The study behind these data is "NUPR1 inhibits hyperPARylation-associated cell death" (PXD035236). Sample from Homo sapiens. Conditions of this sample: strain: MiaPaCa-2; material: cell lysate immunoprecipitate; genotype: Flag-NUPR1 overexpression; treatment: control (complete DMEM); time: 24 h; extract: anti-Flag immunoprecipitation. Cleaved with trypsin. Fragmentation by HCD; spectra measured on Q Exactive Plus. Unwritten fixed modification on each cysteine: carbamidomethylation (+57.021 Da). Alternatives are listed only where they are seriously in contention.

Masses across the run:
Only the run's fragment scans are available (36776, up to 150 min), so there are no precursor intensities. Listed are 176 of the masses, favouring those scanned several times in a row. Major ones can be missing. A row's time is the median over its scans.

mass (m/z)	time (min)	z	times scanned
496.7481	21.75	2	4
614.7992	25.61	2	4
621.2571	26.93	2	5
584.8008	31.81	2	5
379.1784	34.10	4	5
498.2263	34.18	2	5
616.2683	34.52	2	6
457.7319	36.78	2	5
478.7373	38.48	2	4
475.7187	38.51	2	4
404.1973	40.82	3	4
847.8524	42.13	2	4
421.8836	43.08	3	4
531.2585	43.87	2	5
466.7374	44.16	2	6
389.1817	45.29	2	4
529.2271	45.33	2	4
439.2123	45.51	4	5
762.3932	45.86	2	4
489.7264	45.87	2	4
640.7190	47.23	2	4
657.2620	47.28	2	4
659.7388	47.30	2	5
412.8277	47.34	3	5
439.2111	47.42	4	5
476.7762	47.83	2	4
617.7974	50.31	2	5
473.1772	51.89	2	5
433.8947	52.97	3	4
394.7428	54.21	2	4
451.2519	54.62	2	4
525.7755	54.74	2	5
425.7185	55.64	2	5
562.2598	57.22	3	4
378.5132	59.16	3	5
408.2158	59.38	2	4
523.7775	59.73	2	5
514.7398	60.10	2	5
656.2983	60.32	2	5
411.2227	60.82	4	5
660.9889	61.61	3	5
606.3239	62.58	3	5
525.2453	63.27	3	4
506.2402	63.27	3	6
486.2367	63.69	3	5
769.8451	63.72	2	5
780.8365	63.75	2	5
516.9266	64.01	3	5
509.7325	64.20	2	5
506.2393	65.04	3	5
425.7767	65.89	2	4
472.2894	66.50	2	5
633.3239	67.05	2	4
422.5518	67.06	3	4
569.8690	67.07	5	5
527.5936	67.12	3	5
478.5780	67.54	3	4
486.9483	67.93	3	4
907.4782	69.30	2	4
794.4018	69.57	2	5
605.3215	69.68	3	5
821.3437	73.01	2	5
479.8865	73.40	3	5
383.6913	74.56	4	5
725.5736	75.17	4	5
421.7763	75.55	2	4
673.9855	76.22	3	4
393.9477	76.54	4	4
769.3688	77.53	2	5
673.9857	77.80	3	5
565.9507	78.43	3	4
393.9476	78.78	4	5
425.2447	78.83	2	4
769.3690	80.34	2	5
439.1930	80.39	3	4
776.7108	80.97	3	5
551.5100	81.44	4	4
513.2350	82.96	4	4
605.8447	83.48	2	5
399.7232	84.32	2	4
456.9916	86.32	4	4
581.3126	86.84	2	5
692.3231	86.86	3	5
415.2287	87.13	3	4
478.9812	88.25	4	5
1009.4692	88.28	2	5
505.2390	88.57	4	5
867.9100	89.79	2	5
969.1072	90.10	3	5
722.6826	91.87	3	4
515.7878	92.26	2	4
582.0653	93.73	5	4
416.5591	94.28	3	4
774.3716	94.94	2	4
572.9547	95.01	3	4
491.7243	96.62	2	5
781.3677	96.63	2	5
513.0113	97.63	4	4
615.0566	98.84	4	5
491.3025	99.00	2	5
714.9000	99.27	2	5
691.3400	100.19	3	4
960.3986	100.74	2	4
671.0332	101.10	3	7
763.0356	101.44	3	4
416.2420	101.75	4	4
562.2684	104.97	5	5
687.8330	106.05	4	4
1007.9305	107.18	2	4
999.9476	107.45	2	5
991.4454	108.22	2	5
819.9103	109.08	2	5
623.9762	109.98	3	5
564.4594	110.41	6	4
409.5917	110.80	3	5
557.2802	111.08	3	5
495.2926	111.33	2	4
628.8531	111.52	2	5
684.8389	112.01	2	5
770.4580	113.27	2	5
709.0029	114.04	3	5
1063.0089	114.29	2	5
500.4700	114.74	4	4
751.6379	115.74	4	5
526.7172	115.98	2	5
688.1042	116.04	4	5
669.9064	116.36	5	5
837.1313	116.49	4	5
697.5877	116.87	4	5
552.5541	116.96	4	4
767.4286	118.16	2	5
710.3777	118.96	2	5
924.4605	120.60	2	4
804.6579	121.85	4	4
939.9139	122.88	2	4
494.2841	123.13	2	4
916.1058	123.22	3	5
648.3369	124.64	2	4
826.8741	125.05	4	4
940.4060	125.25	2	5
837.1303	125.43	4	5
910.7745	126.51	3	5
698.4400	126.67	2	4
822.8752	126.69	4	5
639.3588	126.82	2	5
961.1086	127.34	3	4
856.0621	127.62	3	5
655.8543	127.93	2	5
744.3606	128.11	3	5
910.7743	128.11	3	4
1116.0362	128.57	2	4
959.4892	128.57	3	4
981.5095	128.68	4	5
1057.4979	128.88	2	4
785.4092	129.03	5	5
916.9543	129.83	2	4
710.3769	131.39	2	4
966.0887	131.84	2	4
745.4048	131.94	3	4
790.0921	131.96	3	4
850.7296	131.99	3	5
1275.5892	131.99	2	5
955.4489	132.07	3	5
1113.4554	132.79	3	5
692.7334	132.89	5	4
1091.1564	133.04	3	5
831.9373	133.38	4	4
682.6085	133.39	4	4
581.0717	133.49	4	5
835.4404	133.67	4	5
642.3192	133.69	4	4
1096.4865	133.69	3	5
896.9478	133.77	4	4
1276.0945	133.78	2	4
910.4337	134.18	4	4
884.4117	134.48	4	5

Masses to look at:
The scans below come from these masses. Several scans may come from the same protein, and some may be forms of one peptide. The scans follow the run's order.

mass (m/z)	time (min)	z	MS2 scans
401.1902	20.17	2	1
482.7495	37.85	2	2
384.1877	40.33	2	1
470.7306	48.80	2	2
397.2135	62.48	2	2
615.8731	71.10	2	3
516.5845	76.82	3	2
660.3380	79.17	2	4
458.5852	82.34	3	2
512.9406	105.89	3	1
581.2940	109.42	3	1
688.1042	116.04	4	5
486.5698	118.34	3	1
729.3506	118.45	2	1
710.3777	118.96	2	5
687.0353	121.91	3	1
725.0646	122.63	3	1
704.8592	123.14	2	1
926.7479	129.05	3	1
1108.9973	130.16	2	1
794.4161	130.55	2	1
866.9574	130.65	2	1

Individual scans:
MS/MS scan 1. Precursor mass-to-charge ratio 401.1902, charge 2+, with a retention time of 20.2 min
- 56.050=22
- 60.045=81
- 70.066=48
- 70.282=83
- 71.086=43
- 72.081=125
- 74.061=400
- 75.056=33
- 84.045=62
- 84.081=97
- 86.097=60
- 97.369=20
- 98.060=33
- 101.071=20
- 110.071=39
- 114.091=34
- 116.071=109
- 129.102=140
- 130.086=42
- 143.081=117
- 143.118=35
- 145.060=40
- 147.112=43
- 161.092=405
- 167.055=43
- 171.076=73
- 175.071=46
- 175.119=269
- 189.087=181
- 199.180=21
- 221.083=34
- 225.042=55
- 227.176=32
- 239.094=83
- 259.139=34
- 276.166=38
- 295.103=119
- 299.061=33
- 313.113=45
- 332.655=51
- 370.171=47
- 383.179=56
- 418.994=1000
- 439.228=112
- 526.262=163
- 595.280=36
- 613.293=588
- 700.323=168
Leading candidate: TSSSYTR
Reliability: 0.99
Lower-ranked matches: none found
Source protein: Protein phosphatase 1 regulatory subunit 12A (PPP1R12A, O14974)
Ion assignments:
- 613.293: y5
- 161.092: a2
- 74.061: a1
- 175.119: y1
- 189.087: b2
- 700.323: y6
- 526.262: y4
- 439.228: y3
- 60.045: imm(S)
- 171.076: b2-18
- 175.071: internal-SS
- 276.166: y2
- 595.280: y5-18
- 259.139: y2-17

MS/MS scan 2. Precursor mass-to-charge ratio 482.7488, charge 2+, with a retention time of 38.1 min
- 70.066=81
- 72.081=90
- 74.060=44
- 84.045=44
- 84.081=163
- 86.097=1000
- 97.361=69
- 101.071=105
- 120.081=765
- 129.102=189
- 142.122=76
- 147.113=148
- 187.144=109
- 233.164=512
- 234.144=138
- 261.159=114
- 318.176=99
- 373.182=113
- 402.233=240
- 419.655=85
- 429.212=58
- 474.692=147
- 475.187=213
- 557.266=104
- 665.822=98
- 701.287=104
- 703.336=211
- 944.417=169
Leading candidate: no peptide assigned

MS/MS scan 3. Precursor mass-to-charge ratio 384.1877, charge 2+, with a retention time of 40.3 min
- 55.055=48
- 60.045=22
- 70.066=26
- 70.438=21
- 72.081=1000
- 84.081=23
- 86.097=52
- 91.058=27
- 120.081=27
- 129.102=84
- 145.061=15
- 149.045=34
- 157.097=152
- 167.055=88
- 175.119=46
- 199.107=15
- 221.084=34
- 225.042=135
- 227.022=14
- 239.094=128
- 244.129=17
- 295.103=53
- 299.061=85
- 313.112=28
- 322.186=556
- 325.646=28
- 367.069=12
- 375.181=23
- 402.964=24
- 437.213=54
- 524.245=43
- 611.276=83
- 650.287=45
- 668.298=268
Leading candidate: unassigned

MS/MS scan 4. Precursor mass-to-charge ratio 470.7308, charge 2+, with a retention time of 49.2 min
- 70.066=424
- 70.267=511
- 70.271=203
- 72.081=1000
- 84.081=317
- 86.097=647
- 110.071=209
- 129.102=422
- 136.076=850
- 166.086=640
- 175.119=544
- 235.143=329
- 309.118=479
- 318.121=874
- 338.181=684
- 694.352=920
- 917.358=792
Leading candidate: unknown

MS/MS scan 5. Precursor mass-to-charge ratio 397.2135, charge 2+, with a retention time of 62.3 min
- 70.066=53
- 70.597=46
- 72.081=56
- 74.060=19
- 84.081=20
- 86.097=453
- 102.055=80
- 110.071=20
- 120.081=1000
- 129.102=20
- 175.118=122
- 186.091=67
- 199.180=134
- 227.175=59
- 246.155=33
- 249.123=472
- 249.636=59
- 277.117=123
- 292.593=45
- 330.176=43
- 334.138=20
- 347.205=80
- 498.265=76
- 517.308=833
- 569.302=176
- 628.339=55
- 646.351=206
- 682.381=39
Leading candidate: FEGLTAR
Reliability: 0.99
Lower-ranked matches: none found
Source protein: Serine/threonine-protein kinase 38 (STK38, Q15208)
Ion assignments:
- 120.081: imm(F)
- 517.308: y5
- 249.123: a2
- 86.097: imm(L/I)
- 646.351: y6
- 277.117: b2
- 175.118: y1
- 347.205: y3
- 102.055: imm(E)
- 628.339: y6-18
- 330.176: y3-17
- 246.155: y2
- 334.138: b3
- 74.060: imm(T)

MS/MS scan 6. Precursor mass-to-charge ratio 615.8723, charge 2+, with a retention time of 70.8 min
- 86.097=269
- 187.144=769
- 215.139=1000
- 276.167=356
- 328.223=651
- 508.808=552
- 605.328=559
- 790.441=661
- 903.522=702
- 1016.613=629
Leading candidate: TLILRAGVTMR
Reliability: 0.90
Lower-ranked matches: none found
Source protein: Titin (TTN, Q8WZ42)
Ion assignments:
- 215.139: b2
- 187.144: a2
- 903.522: y8
- 790.441: y7
- 328.223: b3
- 1016.613: y9
- 508.808: y9^2
- 86.097: imm(L/I)

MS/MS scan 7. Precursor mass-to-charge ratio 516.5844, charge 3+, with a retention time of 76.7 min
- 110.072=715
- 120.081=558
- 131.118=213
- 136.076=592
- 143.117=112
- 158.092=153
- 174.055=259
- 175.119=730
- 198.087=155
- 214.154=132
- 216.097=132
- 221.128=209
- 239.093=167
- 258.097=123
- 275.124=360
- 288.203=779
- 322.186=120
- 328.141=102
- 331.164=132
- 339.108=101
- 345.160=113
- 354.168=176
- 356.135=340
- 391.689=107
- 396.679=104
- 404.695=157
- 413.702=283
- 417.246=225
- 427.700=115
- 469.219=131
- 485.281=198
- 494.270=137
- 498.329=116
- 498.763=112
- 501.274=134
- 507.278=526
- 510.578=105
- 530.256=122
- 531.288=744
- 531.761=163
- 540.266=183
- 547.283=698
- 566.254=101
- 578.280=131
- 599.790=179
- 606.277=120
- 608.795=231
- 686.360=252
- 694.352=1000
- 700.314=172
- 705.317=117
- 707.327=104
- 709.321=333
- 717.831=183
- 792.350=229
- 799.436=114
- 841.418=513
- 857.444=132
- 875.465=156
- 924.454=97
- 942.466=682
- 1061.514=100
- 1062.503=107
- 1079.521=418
Leading candidate: no peptide assigned

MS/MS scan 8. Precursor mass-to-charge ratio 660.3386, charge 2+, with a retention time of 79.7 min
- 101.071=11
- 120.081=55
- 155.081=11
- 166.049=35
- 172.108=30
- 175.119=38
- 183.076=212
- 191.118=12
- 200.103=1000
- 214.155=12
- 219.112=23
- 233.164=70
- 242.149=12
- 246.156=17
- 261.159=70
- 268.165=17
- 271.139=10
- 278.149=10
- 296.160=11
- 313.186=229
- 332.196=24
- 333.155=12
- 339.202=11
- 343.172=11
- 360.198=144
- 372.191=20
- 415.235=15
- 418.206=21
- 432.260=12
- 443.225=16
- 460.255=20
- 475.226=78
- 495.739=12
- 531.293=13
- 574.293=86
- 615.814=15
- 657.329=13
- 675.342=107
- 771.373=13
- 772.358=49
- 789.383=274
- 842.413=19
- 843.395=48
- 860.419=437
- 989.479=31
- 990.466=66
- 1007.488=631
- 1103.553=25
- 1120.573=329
Leading candidate: AQIFANTVDNAR
Reliability: 0.99
Lower-ranked matches: none found
Source protein: Keratin, type I cytoskeletal 18 (KRT18, P05783) (or a close relative)
Ion assignments:
- 200.103: b2
- 1007.488: y9
- 860.419: y8
- 1120.573: y10
- 789.383: y7
- 313.186: b3
- 183.076: b2-17
- 360.198: y3
- 675.342: y6
- 574.293: y5
- 475.226: y4
- 233.164: internal-IF-28
- 261.159: internal-IF
- 990.466: y9-17
- 120.081: imm(F)
- 772.358: y7-17
- 843.395: y8-17
- 175.119: y1
- 989.479: y9-18
- 172.108: a2
- 1103.553: y10-17
- 332.196: internal-IFA
- 219.112: internal-FA
- 460.255: b4
- 842.413: y8-18
- 246.156: y2
- 443.225: b4-17
- 615.814: y11-18^2
- 657.329: y6-18
- 531.293: b5
- 771.373: y7-18
- 191.118: internal-FA-28
- 242.149: internal-QI
- 495.739: y9-17^2
- 432.260: a4
- 333.155: internal-FAN
- 214.155: internal-QI-28
- 101.071: imm(Q)
- 343.172: y3-17
- 296.160: b3-17

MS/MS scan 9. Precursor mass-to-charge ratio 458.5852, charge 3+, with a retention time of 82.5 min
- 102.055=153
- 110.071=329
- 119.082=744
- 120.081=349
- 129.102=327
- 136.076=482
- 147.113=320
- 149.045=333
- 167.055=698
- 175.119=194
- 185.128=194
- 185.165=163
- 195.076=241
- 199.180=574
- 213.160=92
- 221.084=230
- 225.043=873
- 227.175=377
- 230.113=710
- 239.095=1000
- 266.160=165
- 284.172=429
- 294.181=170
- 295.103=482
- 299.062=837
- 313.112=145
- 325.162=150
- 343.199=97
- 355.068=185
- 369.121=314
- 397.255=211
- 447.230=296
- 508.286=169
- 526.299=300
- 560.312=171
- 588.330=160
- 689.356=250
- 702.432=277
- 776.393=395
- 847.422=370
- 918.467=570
Leading candidate: TQILAASYELHK
Reliability: 0.99
Lower-ranked matches: none found
Source protein: Spectrin beta chain, non-erythrocytic 1 (SPTBN1, Q01082)
Ion assignments:
- 230.113: b2
- 918.467: y8
- 136.076: imm(Y)
- 284.172: y2
- 776.393: y6
- 847.422: y7
- 110.071: imm(H)
- 129.102: y1-18
- 147.113: y1
- 526.299: y4
- 689.356: y5
- 397.255: y3
- 508.286: y4-18
- 266.160: y2-18
- 102.055: imm(E)
- 343.199: b3

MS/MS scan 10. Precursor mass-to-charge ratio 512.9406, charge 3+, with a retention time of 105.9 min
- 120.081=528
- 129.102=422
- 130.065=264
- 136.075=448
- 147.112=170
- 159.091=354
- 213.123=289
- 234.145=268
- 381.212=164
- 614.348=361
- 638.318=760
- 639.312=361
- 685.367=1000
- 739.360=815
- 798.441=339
Leading candidate: KAAVWEITGAEFSK
Reliability: 0.90
Lower-ranked matches: none found
Source protein: DNA ligase 3 (LIG3, P49916)
Ion assignments:
- 685.367: b6
- 739.360: y7
- 638.318: y6
- 120.081: imm(F)
- 129.102: y1-18
- 159.091: imm(W)
- 798.441: b7
- 234.145: y2
- 147.112: y1
- 381.212: y3

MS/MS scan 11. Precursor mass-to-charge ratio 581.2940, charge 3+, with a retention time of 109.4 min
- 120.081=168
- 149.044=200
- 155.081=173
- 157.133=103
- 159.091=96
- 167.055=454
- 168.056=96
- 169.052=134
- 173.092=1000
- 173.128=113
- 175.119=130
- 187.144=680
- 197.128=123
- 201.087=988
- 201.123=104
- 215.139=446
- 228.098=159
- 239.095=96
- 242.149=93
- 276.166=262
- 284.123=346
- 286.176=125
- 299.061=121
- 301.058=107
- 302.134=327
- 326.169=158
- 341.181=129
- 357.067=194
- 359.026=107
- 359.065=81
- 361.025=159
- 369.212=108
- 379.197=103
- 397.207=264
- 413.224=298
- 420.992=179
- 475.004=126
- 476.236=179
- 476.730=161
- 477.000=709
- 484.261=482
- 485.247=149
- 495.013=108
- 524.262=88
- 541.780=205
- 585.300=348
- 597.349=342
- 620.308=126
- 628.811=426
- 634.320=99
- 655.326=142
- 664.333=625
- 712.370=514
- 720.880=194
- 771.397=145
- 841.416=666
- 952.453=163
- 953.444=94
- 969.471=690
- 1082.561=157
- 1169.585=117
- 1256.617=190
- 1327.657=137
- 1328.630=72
Leading candidate: AETLASSLQEDLAHTR
Reliability: 0.99
Lower-ranked matches: none found
Source protein: Cytospin-A (SPECC1L, Q69YQ0)
Ion assignments:
- 173.092: a2
- 201.087: b2
- 969.471: y8
- 187.144: internal-TL-28
- 841.416: y7
- 664.333: y12^2
- 712.370: y6
- 484.261: y4
- 215.139: internal-TL
- 628.811: y11^2
- 585.300: y10^2
- 284.123: b3-18
- 597.349: y5
- 302.134: b3
- 413.224: y3
- 397.207: b4-18
- 276.166: y2
- 541.780: y9^2
- 720.880: y13^2
- 1256.617: y11
- 476.236: y8-18^2
- 952.453: y8-17
- 476.730: y8-17^2
- 1082.561: y9
- 771.397: y14^2
- 655.326: y12-18^2
- 1327.657: y12
- 175.119: y1
- 620.308: y11-17^2
- 286.176: internal-TLA
- 197.128: internal-TL-18
- 1169.585: y10
- 173.128: internal-SL-28
- 201.123: internal-SL
- 242.149: internal-LQ

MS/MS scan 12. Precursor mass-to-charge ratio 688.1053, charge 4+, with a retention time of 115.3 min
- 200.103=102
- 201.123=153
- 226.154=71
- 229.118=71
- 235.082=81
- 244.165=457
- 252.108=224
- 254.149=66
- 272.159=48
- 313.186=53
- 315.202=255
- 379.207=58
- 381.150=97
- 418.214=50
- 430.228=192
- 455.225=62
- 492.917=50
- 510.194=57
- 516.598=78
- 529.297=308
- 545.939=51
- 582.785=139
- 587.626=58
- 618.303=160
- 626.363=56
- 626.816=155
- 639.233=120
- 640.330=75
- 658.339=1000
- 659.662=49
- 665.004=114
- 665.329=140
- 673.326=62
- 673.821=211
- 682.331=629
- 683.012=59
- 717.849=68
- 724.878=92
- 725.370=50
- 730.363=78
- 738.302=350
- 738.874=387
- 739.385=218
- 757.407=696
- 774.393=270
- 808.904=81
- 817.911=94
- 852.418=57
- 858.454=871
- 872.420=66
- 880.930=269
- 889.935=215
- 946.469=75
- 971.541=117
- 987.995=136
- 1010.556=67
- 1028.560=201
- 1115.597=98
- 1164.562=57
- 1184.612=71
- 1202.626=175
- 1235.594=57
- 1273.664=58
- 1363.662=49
Leading candidate: NHEEEVKGLQAQIASSGLTVEVDAPK
Reliability: 0.99
Lower-ranked matches: none found
Source protein: Keratin, type I cytoskeletal 18 (KRT18, P05783) (or a close relative)
Ion assignments:
- 658.339: y6
- 858.454: y8
- 757.407: y7
- 682.331: b12^2
- 244.165: y2
- 738.874: b13^2
- 738.302: b6
- 529.297: y5
- 774.393: b14^2
- 880.930: b17-18^2
- 315.202: y3
- 252.108: b2
- 889.935: b17^2
- 673.821: b12-17^2
- 1028.560: y10
- 430.228: y4
- 1202.626: y12
- 618.303: b11^2
- 201.123: internal-TV
- 582.785: b10^2
- 987.995: b19-18^2
- 639.233: b5
- 971.541: y9
- 665.004: b19^3
- 200.103: internal-QA
- 1115.597: y11
- 381.150: b3
- 817.911: b15^2
- 808.904: b15-18^2
- 235.082: b2-17
- 730.363: b13-17^2
- 516.598: b14^3
- 640.330: y6-18
- 946.469: b18^2
- 226.154: y2-18
- 1184.612: y12-18
- 229.118: internal-EV
- 1010.556: y10-18
- 254.149: internal-IAS-18
- 673.326: b12-18^2
- 455.225: b12^3
- 379.207: y7^2
- 1273.664: y13
- 852.418: b16-18^2
- 510.194: b4
- 1235.594: b11
- 1164.562: b10
- 313.186: internal-LQA
- 492.917: b13^3
- 1363.662: b12
- 272.159: internal-IAS

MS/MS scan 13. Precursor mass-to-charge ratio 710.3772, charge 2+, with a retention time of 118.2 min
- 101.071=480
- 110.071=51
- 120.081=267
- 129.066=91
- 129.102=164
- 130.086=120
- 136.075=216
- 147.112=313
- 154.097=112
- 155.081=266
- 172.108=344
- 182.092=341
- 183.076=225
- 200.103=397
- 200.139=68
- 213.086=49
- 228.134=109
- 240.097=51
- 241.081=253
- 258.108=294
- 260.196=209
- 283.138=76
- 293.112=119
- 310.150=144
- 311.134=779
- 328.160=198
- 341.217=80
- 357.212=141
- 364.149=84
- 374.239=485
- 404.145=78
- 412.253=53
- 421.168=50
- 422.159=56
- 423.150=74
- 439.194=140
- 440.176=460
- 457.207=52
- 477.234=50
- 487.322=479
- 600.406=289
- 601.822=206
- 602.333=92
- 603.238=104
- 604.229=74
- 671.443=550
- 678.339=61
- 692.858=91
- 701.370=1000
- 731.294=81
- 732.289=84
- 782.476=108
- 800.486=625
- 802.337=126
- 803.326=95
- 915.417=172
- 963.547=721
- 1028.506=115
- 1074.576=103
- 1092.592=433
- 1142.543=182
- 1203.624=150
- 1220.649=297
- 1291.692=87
Leading candidate: QAQEYEALLNIK
Reliability: 0.99
Lower-ranked matches: none found
Source protein: Keratin, type I cytoskeletal 18 (KRT18, P05783) (or a close relative)
Ion assignments:
- 701.370: p-18^2
- 311.134: b3-17
- 963.547: y8
- 800.486: y7
- 671.443: y6
- 374.239: y3
- 101.071: a1
- 487.322: y4
- 440.176: b4-17
- 1092.592: y9
- 200.103: b2
- 172.108: a2
- 182.092: b2-18
- 147.112: y1
- 1220.649: y10
- 258.108: internal-QE
- 600.406: y5
- 183.076: b2-17
- 136.075: imm(Y)
- 260.196: y2
- 601.822: y10-18^2
- 328.160: b3
- 1142.543: b10-18
- 915.417: b8-18
- 129.102: y1-18
- 1203.624: y10-17
- 310.150: b3-18
- 357.212: y3-17
- 439.194: b4-18
- 802.337: b7-18
- 130.086: y1-17
- 293.112: internal-EY
- 1028.506: b9-18
- 228.134: internal-LN
- 782.476: y7-18
- 603.238: b5-17
- 1074.576: y9-18
- 803.326: b7-17
- 1291.692: y11
- 732.289: b6-17
- 364.149: internal-YEA
- 731.294: b6-18
- 341.217: internal-LLN
- 200.139: internal-LN-28
- 412.253: internal-ALLN
- 457.207: b4
- 240.097: internal-QE-18
- 477.234: internal-YEAL
- 421.168: internal-QEY

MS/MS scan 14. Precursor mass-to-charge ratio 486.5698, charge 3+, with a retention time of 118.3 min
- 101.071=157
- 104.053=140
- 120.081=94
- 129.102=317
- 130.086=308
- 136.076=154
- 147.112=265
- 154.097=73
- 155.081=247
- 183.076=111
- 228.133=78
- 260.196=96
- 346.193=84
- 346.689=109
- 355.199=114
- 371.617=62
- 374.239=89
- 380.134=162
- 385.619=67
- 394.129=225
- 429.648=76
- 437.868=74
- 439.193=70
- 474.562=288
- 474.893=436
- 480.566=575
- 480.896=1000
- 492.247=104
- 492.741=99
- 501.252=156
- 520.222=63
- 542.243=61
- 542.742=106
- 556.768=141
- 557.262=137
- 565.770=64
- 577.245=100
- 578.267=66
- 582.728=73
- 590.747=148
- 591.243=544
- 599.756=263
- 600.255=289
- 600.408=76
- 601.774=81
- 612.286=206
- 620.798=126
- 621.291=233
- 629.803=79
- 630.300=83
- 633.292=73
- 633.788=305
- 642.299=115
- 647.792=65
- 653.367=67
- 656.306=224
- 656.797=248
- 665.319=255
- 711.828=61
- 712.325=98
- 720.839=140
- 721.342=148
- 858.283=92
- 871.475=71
Compared with scan 13, this peptide measures about 37.95 Da heavier. Recurring here: scan 13's y1, y2, y3 and y5.
Leading candidate: QAQEYEALLNIK, carrying a calcium ion in place of two protons (+37.947 Da) at an undetermined site
Reliability: 0.90
Lower-ranked matches: none found
Source protein: Keratin, type I cytoskeletal 18 (KRT18, P05783) (or a close relative)
Ion assignments:
- 480.896: p-17^3
- 480.566: p-18^3
- 129.102: y1-18
- 130.086: y1-17
- 147.112: y1
- 665.319: y11^2
- 656.797: y11-17^2
- 621.291: y10-17^2
- 656.306: y11-18^2
- 101.071: a1
- 501.252: y8^2
- 136.076: imm(Y)
- 556.768: y9-18^2
- 557.262: y9-17^2
- 620.798: y10-18^2
- 183.076: b2-17
- 492.247: y8-18^2
- 492.741: y8-17^2
- 260.196: y2
- 858.283: b7
- 374.239: y3
- 630.300: y10^2 iso1
- 629.803: y10^2
- 228.133: internal-LN
- 600.408: y5
- 439.193: b4-18
- 565.770: y9^2

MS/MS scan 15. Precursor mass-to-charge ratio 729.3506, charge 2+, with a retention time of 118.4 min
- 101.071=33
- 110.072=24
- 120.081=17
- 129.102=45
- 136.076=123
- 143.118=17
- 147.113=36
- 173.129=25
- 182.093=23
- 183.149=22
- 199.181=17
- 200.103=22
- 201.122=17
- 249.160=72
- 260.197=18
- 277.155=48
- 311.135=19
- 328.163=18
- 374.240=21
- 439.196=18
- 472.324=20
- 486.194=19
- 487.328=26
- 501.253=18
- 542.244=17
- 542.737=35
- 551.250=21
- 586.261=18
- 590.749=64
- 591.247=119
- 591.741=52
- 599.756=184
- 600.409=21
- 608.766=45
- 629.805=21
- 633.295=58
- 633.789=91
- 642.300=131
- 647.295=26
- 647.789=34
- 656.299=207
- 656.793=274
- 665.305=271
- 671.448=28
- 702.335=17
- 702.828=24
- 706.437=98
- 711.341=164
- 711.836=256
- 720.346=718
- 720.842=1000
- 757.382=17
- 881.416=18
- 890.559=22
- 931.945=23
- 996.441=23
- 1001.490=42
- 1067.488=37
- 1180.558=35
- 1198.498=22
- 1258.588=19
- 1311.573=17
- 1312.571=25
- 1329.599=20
Same neutral mass as scan 14, in a different charge state and at about the same time. Shared peaks include scan 14's y1, y2, y3, y5, y8^2 and y10^2.
Leading candidate: QAQEYEALLNIK with a calcium ion in place of two protons (+37.947 Da) (unlocalised)
Reliability: 0.75
Lower-ranked matches: none found
Source protein: Keratin, type I cytoskeletal 18 (KRT18, P05783) (or a close relative), if the peptide is right
Ion assignments:
- 720.842: p-17^2
- 720.346: p-18^2
- 136.076: imm(Y)
- 129.102: y1-18
- 1001.490: y8
- 147.113: y1
- 101.071: a1
- 671.448: y6
- 487.328: y4
- 1312.571: b11 iso1
- 182.093: b2-18
- 1198.498: b10
- 200.103: b2
- 374.240: y3
- 629.805: y10^2
- 600.409: y5
- 311.135: b3-17
- 1258.588: y10
- 501.253: y8^2
- 439.196: b4-18
- 328.163: b3
- 260.197: y2
- 1311.573: b11

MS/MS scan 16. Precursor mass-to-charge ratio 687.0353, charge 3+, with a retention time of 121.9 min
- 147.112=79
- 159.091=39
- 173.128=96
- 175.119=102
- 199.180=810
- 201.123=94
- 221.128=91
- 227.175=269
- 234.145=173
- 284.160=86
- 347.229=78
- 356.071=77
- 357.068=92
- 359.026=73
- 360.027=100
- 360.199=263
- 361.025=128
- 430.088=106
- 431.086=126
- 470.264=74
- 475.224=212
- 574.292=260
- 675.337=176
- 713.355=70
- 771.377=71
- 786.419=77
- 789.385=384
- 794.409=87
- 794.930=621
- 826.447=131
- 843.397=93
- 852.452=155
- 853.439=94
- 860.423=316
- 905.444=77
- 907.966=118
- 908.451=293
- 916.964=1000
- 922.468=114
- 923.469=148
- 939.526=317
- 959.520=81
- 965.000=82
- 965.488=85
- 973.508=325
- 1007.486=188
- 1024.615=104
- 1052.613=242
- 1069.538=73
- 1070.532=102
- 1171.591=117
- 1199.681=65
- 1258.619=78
Relative to scan 8, this peptide measures about 739.42 Da heavier. Recurring here: that scan's y1, y3, y4, y5, y6, y7, y8 and y9. Shifted by that mass: scan 8's b2 to 939.526 (b8 here), b3 to 1052.613 (b9 here), b4 to 1199.681 (b10 here).
Leading candidate: IIEDLRAQIFANTVDNAR
Reliability: 0.99
Lower-ranked matches: none found
Source protein: Keratin, type I cytoskeletal 18 (KRT18, P05783) (or a close relative)
Ion assignments:
- 916.964: y16^2
- 199.180: a2
- 794.930: y14^2
- 789.385: y7
- 973.508: y17^2
- 939.526: b8
- 860.423: y8
- 908.451: y16-17^2
- 227.175: b2
- 360.199: y3
- 574.292: y5
- 1052.613: b9
- 475.224: y4
- 1007.486: y9
- 675.337: y6
- 852.452: y15^2
- 907.966: y16-18^2
- 1024.615: a9
- 175.119: y1
- 173.128: internal-TV-28
- 201.123: internal-TV
- 843.397: y8-17
- 965.000: y17-17^2
- 786.419: y14-17^2
- 470.264: b8^2
- 771.377: y7-18
- 1199.681: b10

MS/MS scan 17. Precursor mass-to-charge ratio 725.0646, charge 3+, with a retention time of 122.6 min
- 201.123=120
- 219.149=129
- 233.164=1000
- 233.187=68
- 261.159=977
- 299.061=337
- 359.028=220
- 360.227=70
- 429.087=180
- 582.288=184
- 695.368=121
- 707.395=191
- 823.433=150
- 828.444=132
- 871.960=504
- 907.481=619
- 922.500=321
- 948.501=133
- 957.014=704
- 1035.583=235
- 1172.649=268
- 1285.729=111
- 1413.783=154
Leading candidate: LFVASNQGALHIVQLSGGSFK
Reliability: 0.99
Lower-ranked matches: none found
Source protein: U3 small nucleolar RNA-associated protein 4 homolog (UTP4, Q969X6)
Ion assignments:
- 233.164: a2
- 261.159: b2
- 957.014: y19^2
- 907.481: y18^2
- 871.960: y17^2
- 922.500: y9
- 1172.649: y11
- 1035.583: y10
- 707.395: y14^2
- 582.288: y6
- 1413.783: y14
- 823.433: y8
- 948.501: y19-17^2
- 828.444: y16^2
- 695.368: y7
- 201.123: internal-LS
- 1285.729: y12
- 360.227: b3

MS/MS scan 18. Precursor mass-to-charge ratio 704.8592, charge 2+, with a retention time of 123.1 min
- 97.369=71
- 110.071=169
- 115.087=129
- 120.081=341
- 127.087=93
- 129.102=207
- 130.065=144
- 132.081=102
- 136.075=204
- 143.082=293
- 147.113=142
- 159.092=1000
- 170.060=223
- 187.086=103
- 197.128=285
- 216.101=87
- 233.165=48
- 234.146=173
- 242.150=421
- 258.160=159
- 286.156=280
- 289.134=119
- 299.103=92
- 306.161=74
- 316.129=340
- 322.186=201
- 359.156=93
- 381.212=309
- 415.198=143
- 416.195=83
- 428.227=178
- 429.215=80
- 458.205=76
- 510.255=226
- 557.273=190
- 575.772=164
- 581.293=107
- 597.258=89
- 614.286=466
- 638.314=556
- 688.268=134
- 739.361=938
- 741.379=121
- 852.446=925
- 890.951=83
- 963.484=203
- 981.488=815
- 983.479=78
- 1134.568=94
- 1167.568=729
Compared with scan 10, the neutral mass is about 128.10 Da lighter. Shared peaks include that scan's y1, y2, y3, y6 and y7. Moved by the same mass: scan 10's b6 to 557.273 (b5 here).
Leading candidate: AAVWEITGAEFSK
Reliability: 0.99
Lower-ranked matches: none found
Source protein: DNA ligase 3 (LIG3, P49916)
Ion assignments:
- 159.092: imm(W)
- 739.361: y7
- 852.446: y8
- 981.488: y9
- 1167.568: y10
- 638.314: y6
- 242.150: b3
- 120.081: imm(F)
- 316.129: internal-WE
- 381.212: y3
- 143.082: b2
- 286.156: internal-VW
- 510.255: y4
- 129.102: y1-18
- 963.484: y9-18
- 557.273: b5
- 428.227: b4
- 234.146: y2
- 575.772: y10-17^2
- 258.160: internal-VW-28
- 415.198: internal-VWE
- 147.113: y1
- 115.087: a2
- 581.293: y5
- 359.156: internal-TGAE
- 429.215: internal-WEI

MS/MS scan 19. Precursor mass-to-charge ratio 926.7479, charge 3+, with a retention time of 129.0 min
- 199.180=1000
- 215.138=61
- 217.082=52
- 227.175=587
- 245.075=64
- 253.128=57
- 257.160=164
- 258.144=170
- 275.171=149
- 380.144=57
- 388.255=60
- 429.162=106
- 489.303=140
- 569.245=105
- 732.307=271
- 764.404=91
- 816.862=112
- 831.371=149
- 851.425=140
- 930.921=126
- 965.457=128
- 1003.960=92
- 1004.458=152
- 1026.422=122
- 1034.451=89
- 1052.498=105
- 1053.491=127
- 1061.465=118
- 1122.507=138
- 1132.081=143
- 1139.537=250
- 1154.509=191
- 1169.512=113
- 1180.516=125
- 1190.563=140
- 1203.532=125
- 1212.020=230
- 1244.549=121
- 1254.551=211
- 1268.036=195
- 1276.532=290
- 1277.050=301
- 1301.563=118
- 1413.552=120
Leading candidate: LLEDGEDFNLGDALDSSNSM(ox)QTIQK with a sodium ion in place of a proton (+21.982 Da) (unlocalised)
Reliability: 0.90
Lower-ranked matches: none found
Source protein: Keratin, type I cytoskeletal 18 (KRT18, P05783) (or a close relative)
Ion assignments:
- 199.180: a2
- 227.175: b2
- 1276.532: y11
- 1139.537: y10
- 1212.020: y22^2
- 1268.036: y23-17^2
- 1154.509: y21^2
- 258.144: y2-17
- 257.160: y2-18
- 1004.458: y18^2 iso1
- 275.171: y2
- 489.303: y4
- 851.425: y7
- 1122.507: y10-17
- 965.457: y8
- 1203.532: b11
- 1061.465: y19^2
- 1301.563: b12-17
- 816.862: y15^2
- 1052.498: y9
- 1003.960: y18^2
- 764.404: y6
- 245.075: internal-ED
- 215.138: internal-TI
- 388.255: y3
- 217.082: internal-ED-28

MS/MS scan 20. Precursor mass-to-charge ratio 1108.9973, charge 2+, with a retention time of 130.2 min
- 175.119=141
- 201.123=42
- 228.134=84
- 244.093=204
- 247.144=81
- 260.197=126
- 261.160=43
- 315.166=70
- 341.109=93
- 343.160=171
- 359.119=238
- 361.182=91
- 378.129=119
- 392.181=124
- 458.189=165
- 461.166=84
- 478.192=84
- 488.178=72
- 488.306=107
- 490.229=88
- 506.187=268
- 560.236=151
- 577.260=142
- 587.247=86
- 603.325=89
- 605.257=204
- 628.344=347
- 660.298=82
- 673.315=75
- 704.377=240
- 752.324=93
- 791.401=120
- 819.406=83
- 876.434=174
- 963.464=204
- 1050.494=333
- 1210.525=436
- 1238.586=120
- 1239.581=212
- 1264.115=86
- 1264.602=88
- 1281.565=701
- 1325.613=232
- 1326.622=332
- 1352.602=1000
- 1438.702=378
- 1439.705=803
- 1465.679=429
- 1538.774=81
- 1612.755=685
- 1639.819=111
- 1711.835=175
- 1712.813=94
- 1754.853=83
Leading candidate: FDDGAVFLAACSSGDTDEVLK
Reliability: 0.90
Lower-ranked matches: none found
Source protein: Protein phosphatase 1 regulatory subunit 12A (PPP1R12A, O14974)
Ion assignments:
- 1352.602: y13
- 1281.565: y12
- 1612.755: y15
- 1210.525: y11
- 1465.679: y14
- 1050.494: y10
- 506.187: b5
- 704.377: y6
- 359.119: internal-DDGA
- 244.093: internal-DGA
- 605.257: b6
- 963.464: y9
- 1711.835: y16
- 876.434: y8
- 343.160: internal-DGAV
- 577.260: a6
- 260.197: y2
- 378.129: b3
- 488.306: y4
- 752.324: b7
- 603.325: y5
- 587.247: b6-18
- 478.192: a5
- 228.134: internal-GAV
- 819.406: y7
- 247.144: internal-VF
- 488.178: b5-18
- 261.160: internal-FL

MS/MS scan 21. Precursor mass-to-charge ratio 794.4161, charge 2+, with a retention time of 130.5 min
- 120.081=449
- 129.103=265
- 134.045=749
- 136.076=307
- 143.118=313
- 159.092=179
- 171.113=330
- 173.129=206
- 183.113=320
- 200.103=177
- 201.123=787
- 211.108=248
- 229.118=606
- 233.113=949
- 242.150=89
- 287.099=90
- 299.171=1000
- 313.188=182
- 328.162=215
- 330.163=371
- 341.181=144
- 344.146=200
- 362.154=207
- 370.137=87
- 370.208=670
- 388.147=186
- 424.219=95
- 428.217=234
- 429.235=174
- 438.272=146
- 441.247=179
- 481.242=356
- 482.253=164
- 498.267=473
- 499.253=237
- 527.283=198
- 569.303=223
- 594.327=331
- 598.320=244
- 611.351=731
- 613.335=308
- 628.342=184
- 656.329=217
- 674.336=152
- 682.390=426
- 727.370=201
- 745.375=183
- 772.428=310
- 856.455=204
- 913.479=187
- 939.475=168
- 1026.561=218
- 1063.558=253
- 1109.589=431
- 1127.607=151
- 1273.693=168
Leading candidate: GLQAQIASSGLTVEVD
Reliability: 0.99
Lower-ranked matches: none found
Source protein: Keratin, type I cytoskeletal 18 (KRT18, P05783) (or a close relative)
Ion assignments:
- 299.171: b3
- 233.113: y2
- 201.123: internal-TV
- 134.045: y1
- 611.351: b6
- 370.208: b4
- 229.118: internal-VE
- 498.267: b5
- 1109.589: b12-18
- 682.390: b7
- 481.242: b5-17
- 594.327: b6-17
- 171.113: b2
- 183.113: internal-TV-18
- 143.118: a2
- 211.108: internal-VE-18
- 1026.561: b11
- 328.162: internal-QAQ
- 362.154: y3
- 173.129: internal-TV-28
- 856.455: b9
- 344.146: y3-18
- 913.479: b10
- 313.188: internal-LQA
- 441.247: internal-LQAQ
- 200.103: internal-QA
- 429.235: internal-TVEV
- 1127.607: b12
- 242.150: internal-LQ

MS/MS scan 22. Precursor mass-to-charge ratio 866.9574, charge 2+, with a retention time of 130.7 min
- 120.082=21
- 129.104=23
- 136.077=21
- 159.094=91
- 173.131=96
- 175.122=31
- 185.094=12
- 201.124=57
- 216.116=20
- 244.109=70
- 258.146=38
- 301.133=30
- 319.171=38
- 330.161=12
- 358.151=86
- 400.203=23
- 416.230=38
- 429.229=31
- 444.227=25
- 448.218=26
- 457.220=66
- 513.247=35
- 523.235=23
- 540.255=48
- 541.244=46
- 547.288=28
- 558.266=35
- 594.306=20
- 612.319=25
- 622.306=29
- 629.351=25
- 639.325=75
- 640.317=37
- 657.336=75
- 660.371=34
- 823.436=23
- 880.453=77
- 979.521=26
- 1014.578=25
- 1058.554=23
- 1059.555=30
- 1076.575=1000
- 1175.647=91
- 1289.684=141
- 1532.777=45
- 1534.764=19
Leading candidate: TVGWNVPVGYLVESGR
Reliability: 0.99
Lower-ranked matches: none found
Source protein: Melanotransferrin (MELTF, P08582)
Ion assignments:
- 1076.575: y10
- 1289.684: y12
- 173.131: a2
- 159.094: imm(W)
- 1175.647: y11
- 358.151: internal-GWN
- 880.453: y8
- 657.336: b6
- 639.325: b6-18
- 244.109: internal-GW
- 457.220: internal-VGWN
- 201.124: b2
- 540.255: b5-18
- 541.244: b5-17
- 1532.777: y14
- 416.230: a4
- 258.146: b3
- 319.171: y3
- 640.317: b6-17
- 558.266: b5
- 660.371: y6
- 175.122: y1
- 1059.555: y10-17
- 301.133: internal-WN
- 547.288: y5
- 448.218: y4
- 979.521: y9
- 444.227: b4
- 823.436: y7
- 1058.554: y10-18
- 136.077: imm(Y)
- 216.116: internal-GW-28

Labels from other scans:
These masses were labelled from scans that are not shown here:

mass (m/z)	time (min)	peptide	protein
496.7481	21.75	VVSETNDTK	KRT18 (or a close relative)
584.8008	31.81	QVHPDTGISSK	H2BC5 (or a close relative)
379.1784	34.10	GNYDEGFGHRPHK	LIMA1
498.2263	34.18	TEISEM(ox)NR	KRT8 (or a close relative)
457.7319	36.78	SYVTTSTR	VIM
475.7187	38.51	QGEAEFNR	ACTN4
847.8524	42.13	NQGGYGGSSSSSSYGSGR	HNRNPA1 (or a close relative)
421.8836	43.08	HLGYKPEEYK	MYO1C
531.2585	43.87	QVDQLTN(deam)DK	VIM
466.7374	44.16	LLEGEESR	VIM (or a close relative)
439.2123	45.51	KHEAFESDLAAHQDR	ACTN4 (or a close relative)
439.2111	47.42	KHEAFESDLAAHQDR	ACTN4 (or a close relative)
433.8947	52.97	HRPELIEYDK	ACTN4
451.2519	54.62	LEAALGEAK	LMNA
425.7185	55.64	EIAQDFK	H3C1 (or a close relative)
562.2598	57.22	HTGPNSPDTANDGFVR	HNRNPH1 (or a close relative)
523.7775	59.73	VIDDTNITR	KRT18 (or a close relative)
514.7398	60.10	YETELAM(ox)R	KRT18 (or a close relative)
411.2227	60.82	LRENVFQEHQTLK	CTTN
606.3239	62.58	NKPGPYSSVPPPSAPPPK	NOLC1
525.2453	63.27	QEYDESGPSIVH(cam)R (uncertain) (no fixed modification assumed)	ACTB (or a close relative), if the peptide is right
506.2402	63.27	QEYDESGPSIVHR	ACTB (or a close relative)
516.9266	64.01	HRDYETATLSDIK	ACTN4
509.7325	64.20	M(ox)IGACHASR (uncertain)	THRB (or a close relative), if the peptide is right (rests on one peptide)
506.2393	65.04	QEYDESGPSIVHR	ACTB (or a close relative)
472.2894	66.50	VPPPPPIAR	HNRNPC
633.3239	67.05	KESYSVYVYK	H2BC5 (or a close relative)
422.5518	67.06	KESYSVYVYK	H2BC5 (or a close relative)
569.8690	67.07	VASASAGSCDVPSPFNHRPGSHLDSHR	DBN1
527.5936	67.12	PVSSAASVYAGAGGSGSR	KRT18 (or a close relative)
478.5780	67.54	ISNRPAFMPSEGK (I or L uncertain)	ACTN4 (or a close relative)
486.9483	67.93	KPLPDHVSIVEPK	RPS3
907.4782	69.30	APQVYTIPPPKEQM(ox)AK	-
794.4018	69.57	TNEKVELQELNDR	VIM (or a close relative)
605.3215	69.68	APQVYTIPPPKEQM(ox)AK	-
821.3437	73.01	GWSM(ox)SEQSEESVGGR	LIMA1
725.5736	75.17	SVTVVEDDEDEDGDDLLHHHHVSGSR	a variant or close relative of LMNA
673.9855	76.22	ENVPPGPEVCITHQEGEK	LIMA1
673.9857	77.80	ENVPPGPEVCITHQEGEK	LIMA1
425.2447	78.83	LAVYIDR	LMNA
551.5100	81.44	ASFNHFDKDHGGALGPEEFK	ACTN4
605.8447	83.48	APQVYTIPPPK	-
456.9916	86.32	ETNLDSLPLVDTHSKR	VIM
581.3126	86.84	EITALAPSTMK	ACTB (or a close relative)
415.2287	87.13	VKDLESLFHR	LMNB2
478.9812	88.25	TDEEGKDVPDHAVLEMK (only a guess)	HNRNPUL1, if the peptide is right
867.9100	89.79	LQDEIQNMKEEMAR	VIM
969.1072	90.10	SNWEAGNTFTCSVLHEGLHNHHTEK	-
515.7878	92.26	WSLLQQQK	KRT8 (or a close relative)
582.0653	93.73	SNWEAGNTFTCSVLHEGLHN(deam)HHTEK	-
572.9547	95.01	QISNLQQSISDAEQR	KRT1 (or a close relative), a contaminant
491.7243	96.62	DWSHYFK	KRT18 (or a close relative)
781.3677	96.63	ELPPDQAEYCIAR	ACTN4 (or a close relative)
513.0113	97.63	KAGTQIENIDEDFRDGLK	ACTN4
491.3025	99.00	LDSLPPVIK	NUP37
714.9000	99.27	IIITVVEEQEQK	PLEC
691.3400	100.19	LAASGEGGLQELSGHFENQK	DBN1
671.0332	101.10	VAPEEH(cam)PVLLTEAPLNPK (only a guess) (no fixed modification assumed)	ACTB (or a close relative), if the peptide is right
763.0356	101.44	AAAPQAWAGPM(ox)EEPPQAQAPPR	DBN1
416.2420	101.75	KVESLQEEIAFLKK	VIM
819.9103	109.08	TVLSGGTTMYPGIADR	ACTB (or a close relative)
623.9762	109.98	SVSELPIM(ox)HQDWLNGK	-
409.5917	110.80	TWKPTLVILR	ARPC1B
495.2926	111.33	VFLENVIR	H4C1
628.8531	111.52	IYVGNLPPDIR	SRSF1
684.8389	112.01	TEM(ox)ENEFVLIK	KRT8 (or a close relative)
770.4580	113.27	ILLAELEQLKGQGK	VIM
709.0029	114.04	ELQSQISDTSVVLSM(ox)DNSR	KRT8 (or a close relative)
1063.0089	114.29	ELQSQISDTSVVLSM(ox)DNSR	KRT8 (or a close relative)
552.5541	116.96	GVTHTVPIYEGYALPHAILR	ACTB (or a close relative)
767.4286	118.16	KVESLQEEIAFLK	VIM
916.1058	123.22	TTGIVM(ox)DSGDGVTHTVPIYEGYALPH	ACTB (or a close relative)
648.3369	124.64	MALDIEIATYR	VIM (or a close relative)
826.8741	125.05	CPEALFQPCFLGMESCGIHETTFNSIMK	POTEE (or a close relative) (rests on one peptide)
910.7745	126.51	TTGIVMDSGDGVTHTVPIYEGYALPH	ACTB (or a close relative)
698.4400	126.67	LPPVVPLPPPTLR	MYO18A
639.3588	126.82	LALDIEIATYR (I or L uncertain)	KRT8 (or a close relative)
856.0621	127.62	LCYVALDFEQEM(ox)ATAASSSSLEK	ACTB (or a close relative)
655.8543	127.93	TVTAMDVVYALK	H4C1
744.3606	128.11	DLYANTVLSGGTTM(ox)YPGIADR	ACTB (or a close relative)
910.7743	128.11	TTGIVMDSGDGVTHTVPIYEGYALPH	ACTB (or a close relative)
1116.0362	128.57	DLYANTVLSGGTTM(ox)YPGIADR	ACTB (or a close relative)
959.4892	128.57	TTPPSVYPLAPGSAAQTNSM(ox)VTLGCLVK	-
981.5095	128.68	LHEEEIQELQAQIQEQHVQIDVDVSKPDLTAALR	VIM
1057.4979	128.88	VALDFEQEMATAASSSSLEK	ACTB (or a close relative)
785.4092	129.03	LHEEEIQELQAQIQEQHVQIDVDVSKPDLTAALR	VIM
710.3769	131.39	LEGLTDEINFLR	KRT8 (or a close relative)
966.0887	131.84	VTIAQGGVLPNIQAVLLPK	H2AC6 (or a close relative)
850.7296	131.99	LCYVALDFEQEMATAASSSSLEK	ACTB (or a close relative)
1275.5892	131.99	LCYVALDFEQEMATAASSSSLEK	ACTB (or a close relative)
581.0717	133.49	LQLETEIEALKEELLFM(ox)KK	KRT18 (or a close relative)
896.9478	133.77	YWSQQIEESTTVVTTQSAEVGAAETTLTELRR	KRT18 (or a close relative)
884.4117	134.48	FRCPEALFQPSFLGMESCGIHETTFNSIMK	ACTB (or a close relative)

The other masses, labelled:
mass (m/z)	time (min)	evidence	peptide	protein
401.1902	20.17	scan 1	TSSSYTR	PPP1R12A
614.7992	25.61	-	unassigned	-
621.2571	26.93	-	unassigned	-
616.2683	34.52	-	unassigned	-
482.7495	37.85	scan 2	unassigned	-
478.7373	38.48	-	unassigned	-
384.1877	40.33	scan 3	unassigned	-
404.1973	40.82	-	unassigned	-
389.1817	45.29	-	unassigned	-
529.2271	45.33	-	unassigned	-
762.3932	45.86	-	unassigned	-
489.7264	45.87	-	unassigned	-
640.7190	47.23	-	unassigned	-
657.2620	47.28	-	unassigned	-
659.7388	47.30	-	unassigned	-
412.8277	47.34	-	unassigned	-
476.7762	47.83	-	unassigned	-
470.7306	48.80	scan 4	unassigned	-
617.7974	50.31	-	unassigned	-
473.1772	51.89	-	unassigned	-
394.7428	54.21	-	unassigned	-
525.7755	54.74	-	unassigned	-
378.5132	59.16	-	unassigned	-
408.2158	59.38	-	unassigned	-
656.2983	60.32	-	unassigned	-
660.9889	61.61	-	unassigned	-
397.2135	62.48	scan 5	FEGLTAR	STK38
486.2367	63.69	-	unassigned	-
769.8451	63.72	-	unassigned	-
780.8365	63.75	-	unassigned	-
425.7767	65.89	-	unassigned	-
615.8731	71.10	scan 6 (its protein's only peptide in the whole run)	TLILRAGVTMR	TTN (rests on one peptide)
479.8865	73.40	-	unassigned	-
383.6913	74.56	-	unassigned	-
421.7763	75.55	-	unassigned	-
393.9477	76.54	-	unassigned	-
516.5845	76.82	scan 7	unassigned	-
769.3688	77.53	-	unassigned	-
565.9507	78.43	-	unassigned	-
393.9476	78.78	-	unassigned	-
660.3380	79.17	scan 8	AQIFANTVDNAR	KRT18 (or a close relative)
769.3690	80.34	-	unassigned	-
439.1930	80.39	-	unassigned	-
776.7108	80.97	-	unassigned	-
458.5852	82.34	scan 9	TQILAASYELHK	SPTBN1
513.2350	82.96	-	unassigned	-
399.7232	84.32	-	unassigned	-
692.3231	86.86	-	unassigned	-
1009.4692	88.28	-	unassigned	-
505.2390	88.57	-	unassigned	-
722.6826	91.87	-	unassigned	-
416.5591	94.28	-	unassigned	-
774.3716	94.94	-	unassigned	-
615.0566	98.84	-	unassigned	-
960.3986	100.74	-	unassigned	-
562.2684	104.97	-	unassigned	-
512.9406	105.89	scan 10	KAAVWEITGAEFSK	LIG3
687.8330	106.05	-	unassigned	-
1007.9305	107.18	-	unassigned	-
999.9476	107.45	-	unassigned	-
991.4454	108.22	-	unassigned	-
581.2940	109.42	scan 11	AETLASSLQEDLAHTR	SPECC1L
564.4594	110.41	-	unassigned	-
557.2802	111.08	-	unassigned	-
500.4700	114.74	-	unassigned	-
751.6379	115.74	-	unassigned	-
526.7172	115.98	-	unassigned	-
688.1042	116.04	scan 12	NHEEEVKGLQAQIASSGLTVEVDAPK	KRT18 (or a close relative)
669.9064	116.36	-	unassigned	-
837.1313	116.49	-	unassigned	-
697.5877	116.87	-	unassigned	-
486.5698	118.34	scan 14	QAQEYEALLNIK, carrying a calcium ion in place of two protons (+37.947 Da) at an undetermined site	KRT18 (or a close relative)
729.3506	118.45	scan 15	QAQEYEALLNIK + a calcium ion in place of two protons (+37.947 Da) (site open) (uncertain)	KRT18 (or a close relative), if the peptide is right
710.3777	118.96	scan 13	QAQEYEALLNIK	KRT18 (or a close relative)
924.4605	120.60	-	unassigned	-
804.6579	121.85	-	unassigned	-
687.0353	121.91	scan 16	IIEDLRAQIFANTVDNAR	KRT18 (or a close relative)
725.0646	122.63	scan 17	LFVASNQGALHIVQLSGGSFK	UTP4
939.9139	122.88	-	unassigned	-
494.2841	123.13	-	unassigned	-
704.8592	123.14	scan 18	AAVWEITGAEFSK	LIG3
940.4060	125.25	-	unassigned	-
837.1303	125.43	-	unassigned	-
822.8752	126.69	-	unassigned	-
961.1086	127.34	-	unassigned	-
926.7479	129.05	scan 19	LLEDGEDFNLGDALDSSNSM(ox)QTIQK with a sodium ion in place of a proton (+21.982 Da) (unlocalised)	KRT18 (or a close relative)
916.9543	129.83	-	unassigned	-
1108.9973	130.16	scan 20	FDDGAVFLAACSSGDTDEVLK	PPP1R12A
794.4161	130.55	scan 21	GLQAQIASSGLTVEVD	KRT18 (or a close relative)
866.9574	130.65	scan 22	TVGWNVPVGYLVESGR	MELTF
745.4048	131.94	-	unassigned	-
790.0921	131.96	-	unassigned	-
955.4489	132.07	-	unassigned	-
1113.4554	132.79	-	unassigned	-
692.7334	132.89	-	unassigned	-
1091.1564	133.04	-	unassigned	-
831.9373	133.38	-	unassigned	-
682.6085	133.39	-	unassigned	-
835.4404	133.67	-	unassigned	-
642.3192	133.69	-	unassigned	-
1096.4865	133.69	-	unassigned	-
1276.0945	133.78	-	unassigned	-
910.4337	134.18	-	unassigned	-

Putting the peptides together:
- Scans 1 and 20: 2 peptides of Protein phosphatase 1 regulatory subunit 12A (PPP1R12A, O14974). These scans cover residues 38-58 and 524-530 of its 1030 residues.
- Scans 8, 12, 13, 14, 16, 19 and 21: 6 peptides of Keratin, type I cytoskeletal 18 (KRT18, P05783). These scans cover residues 132-149, 216-241, 359-370 and 383-407 of its 430 residues. Scan 15 may belong here too.
- Scans 10 and 18: 2 peptides of DNA ligase 3 (LIG3, P49916). These scans cover residues 778-791 of its 1009 residues.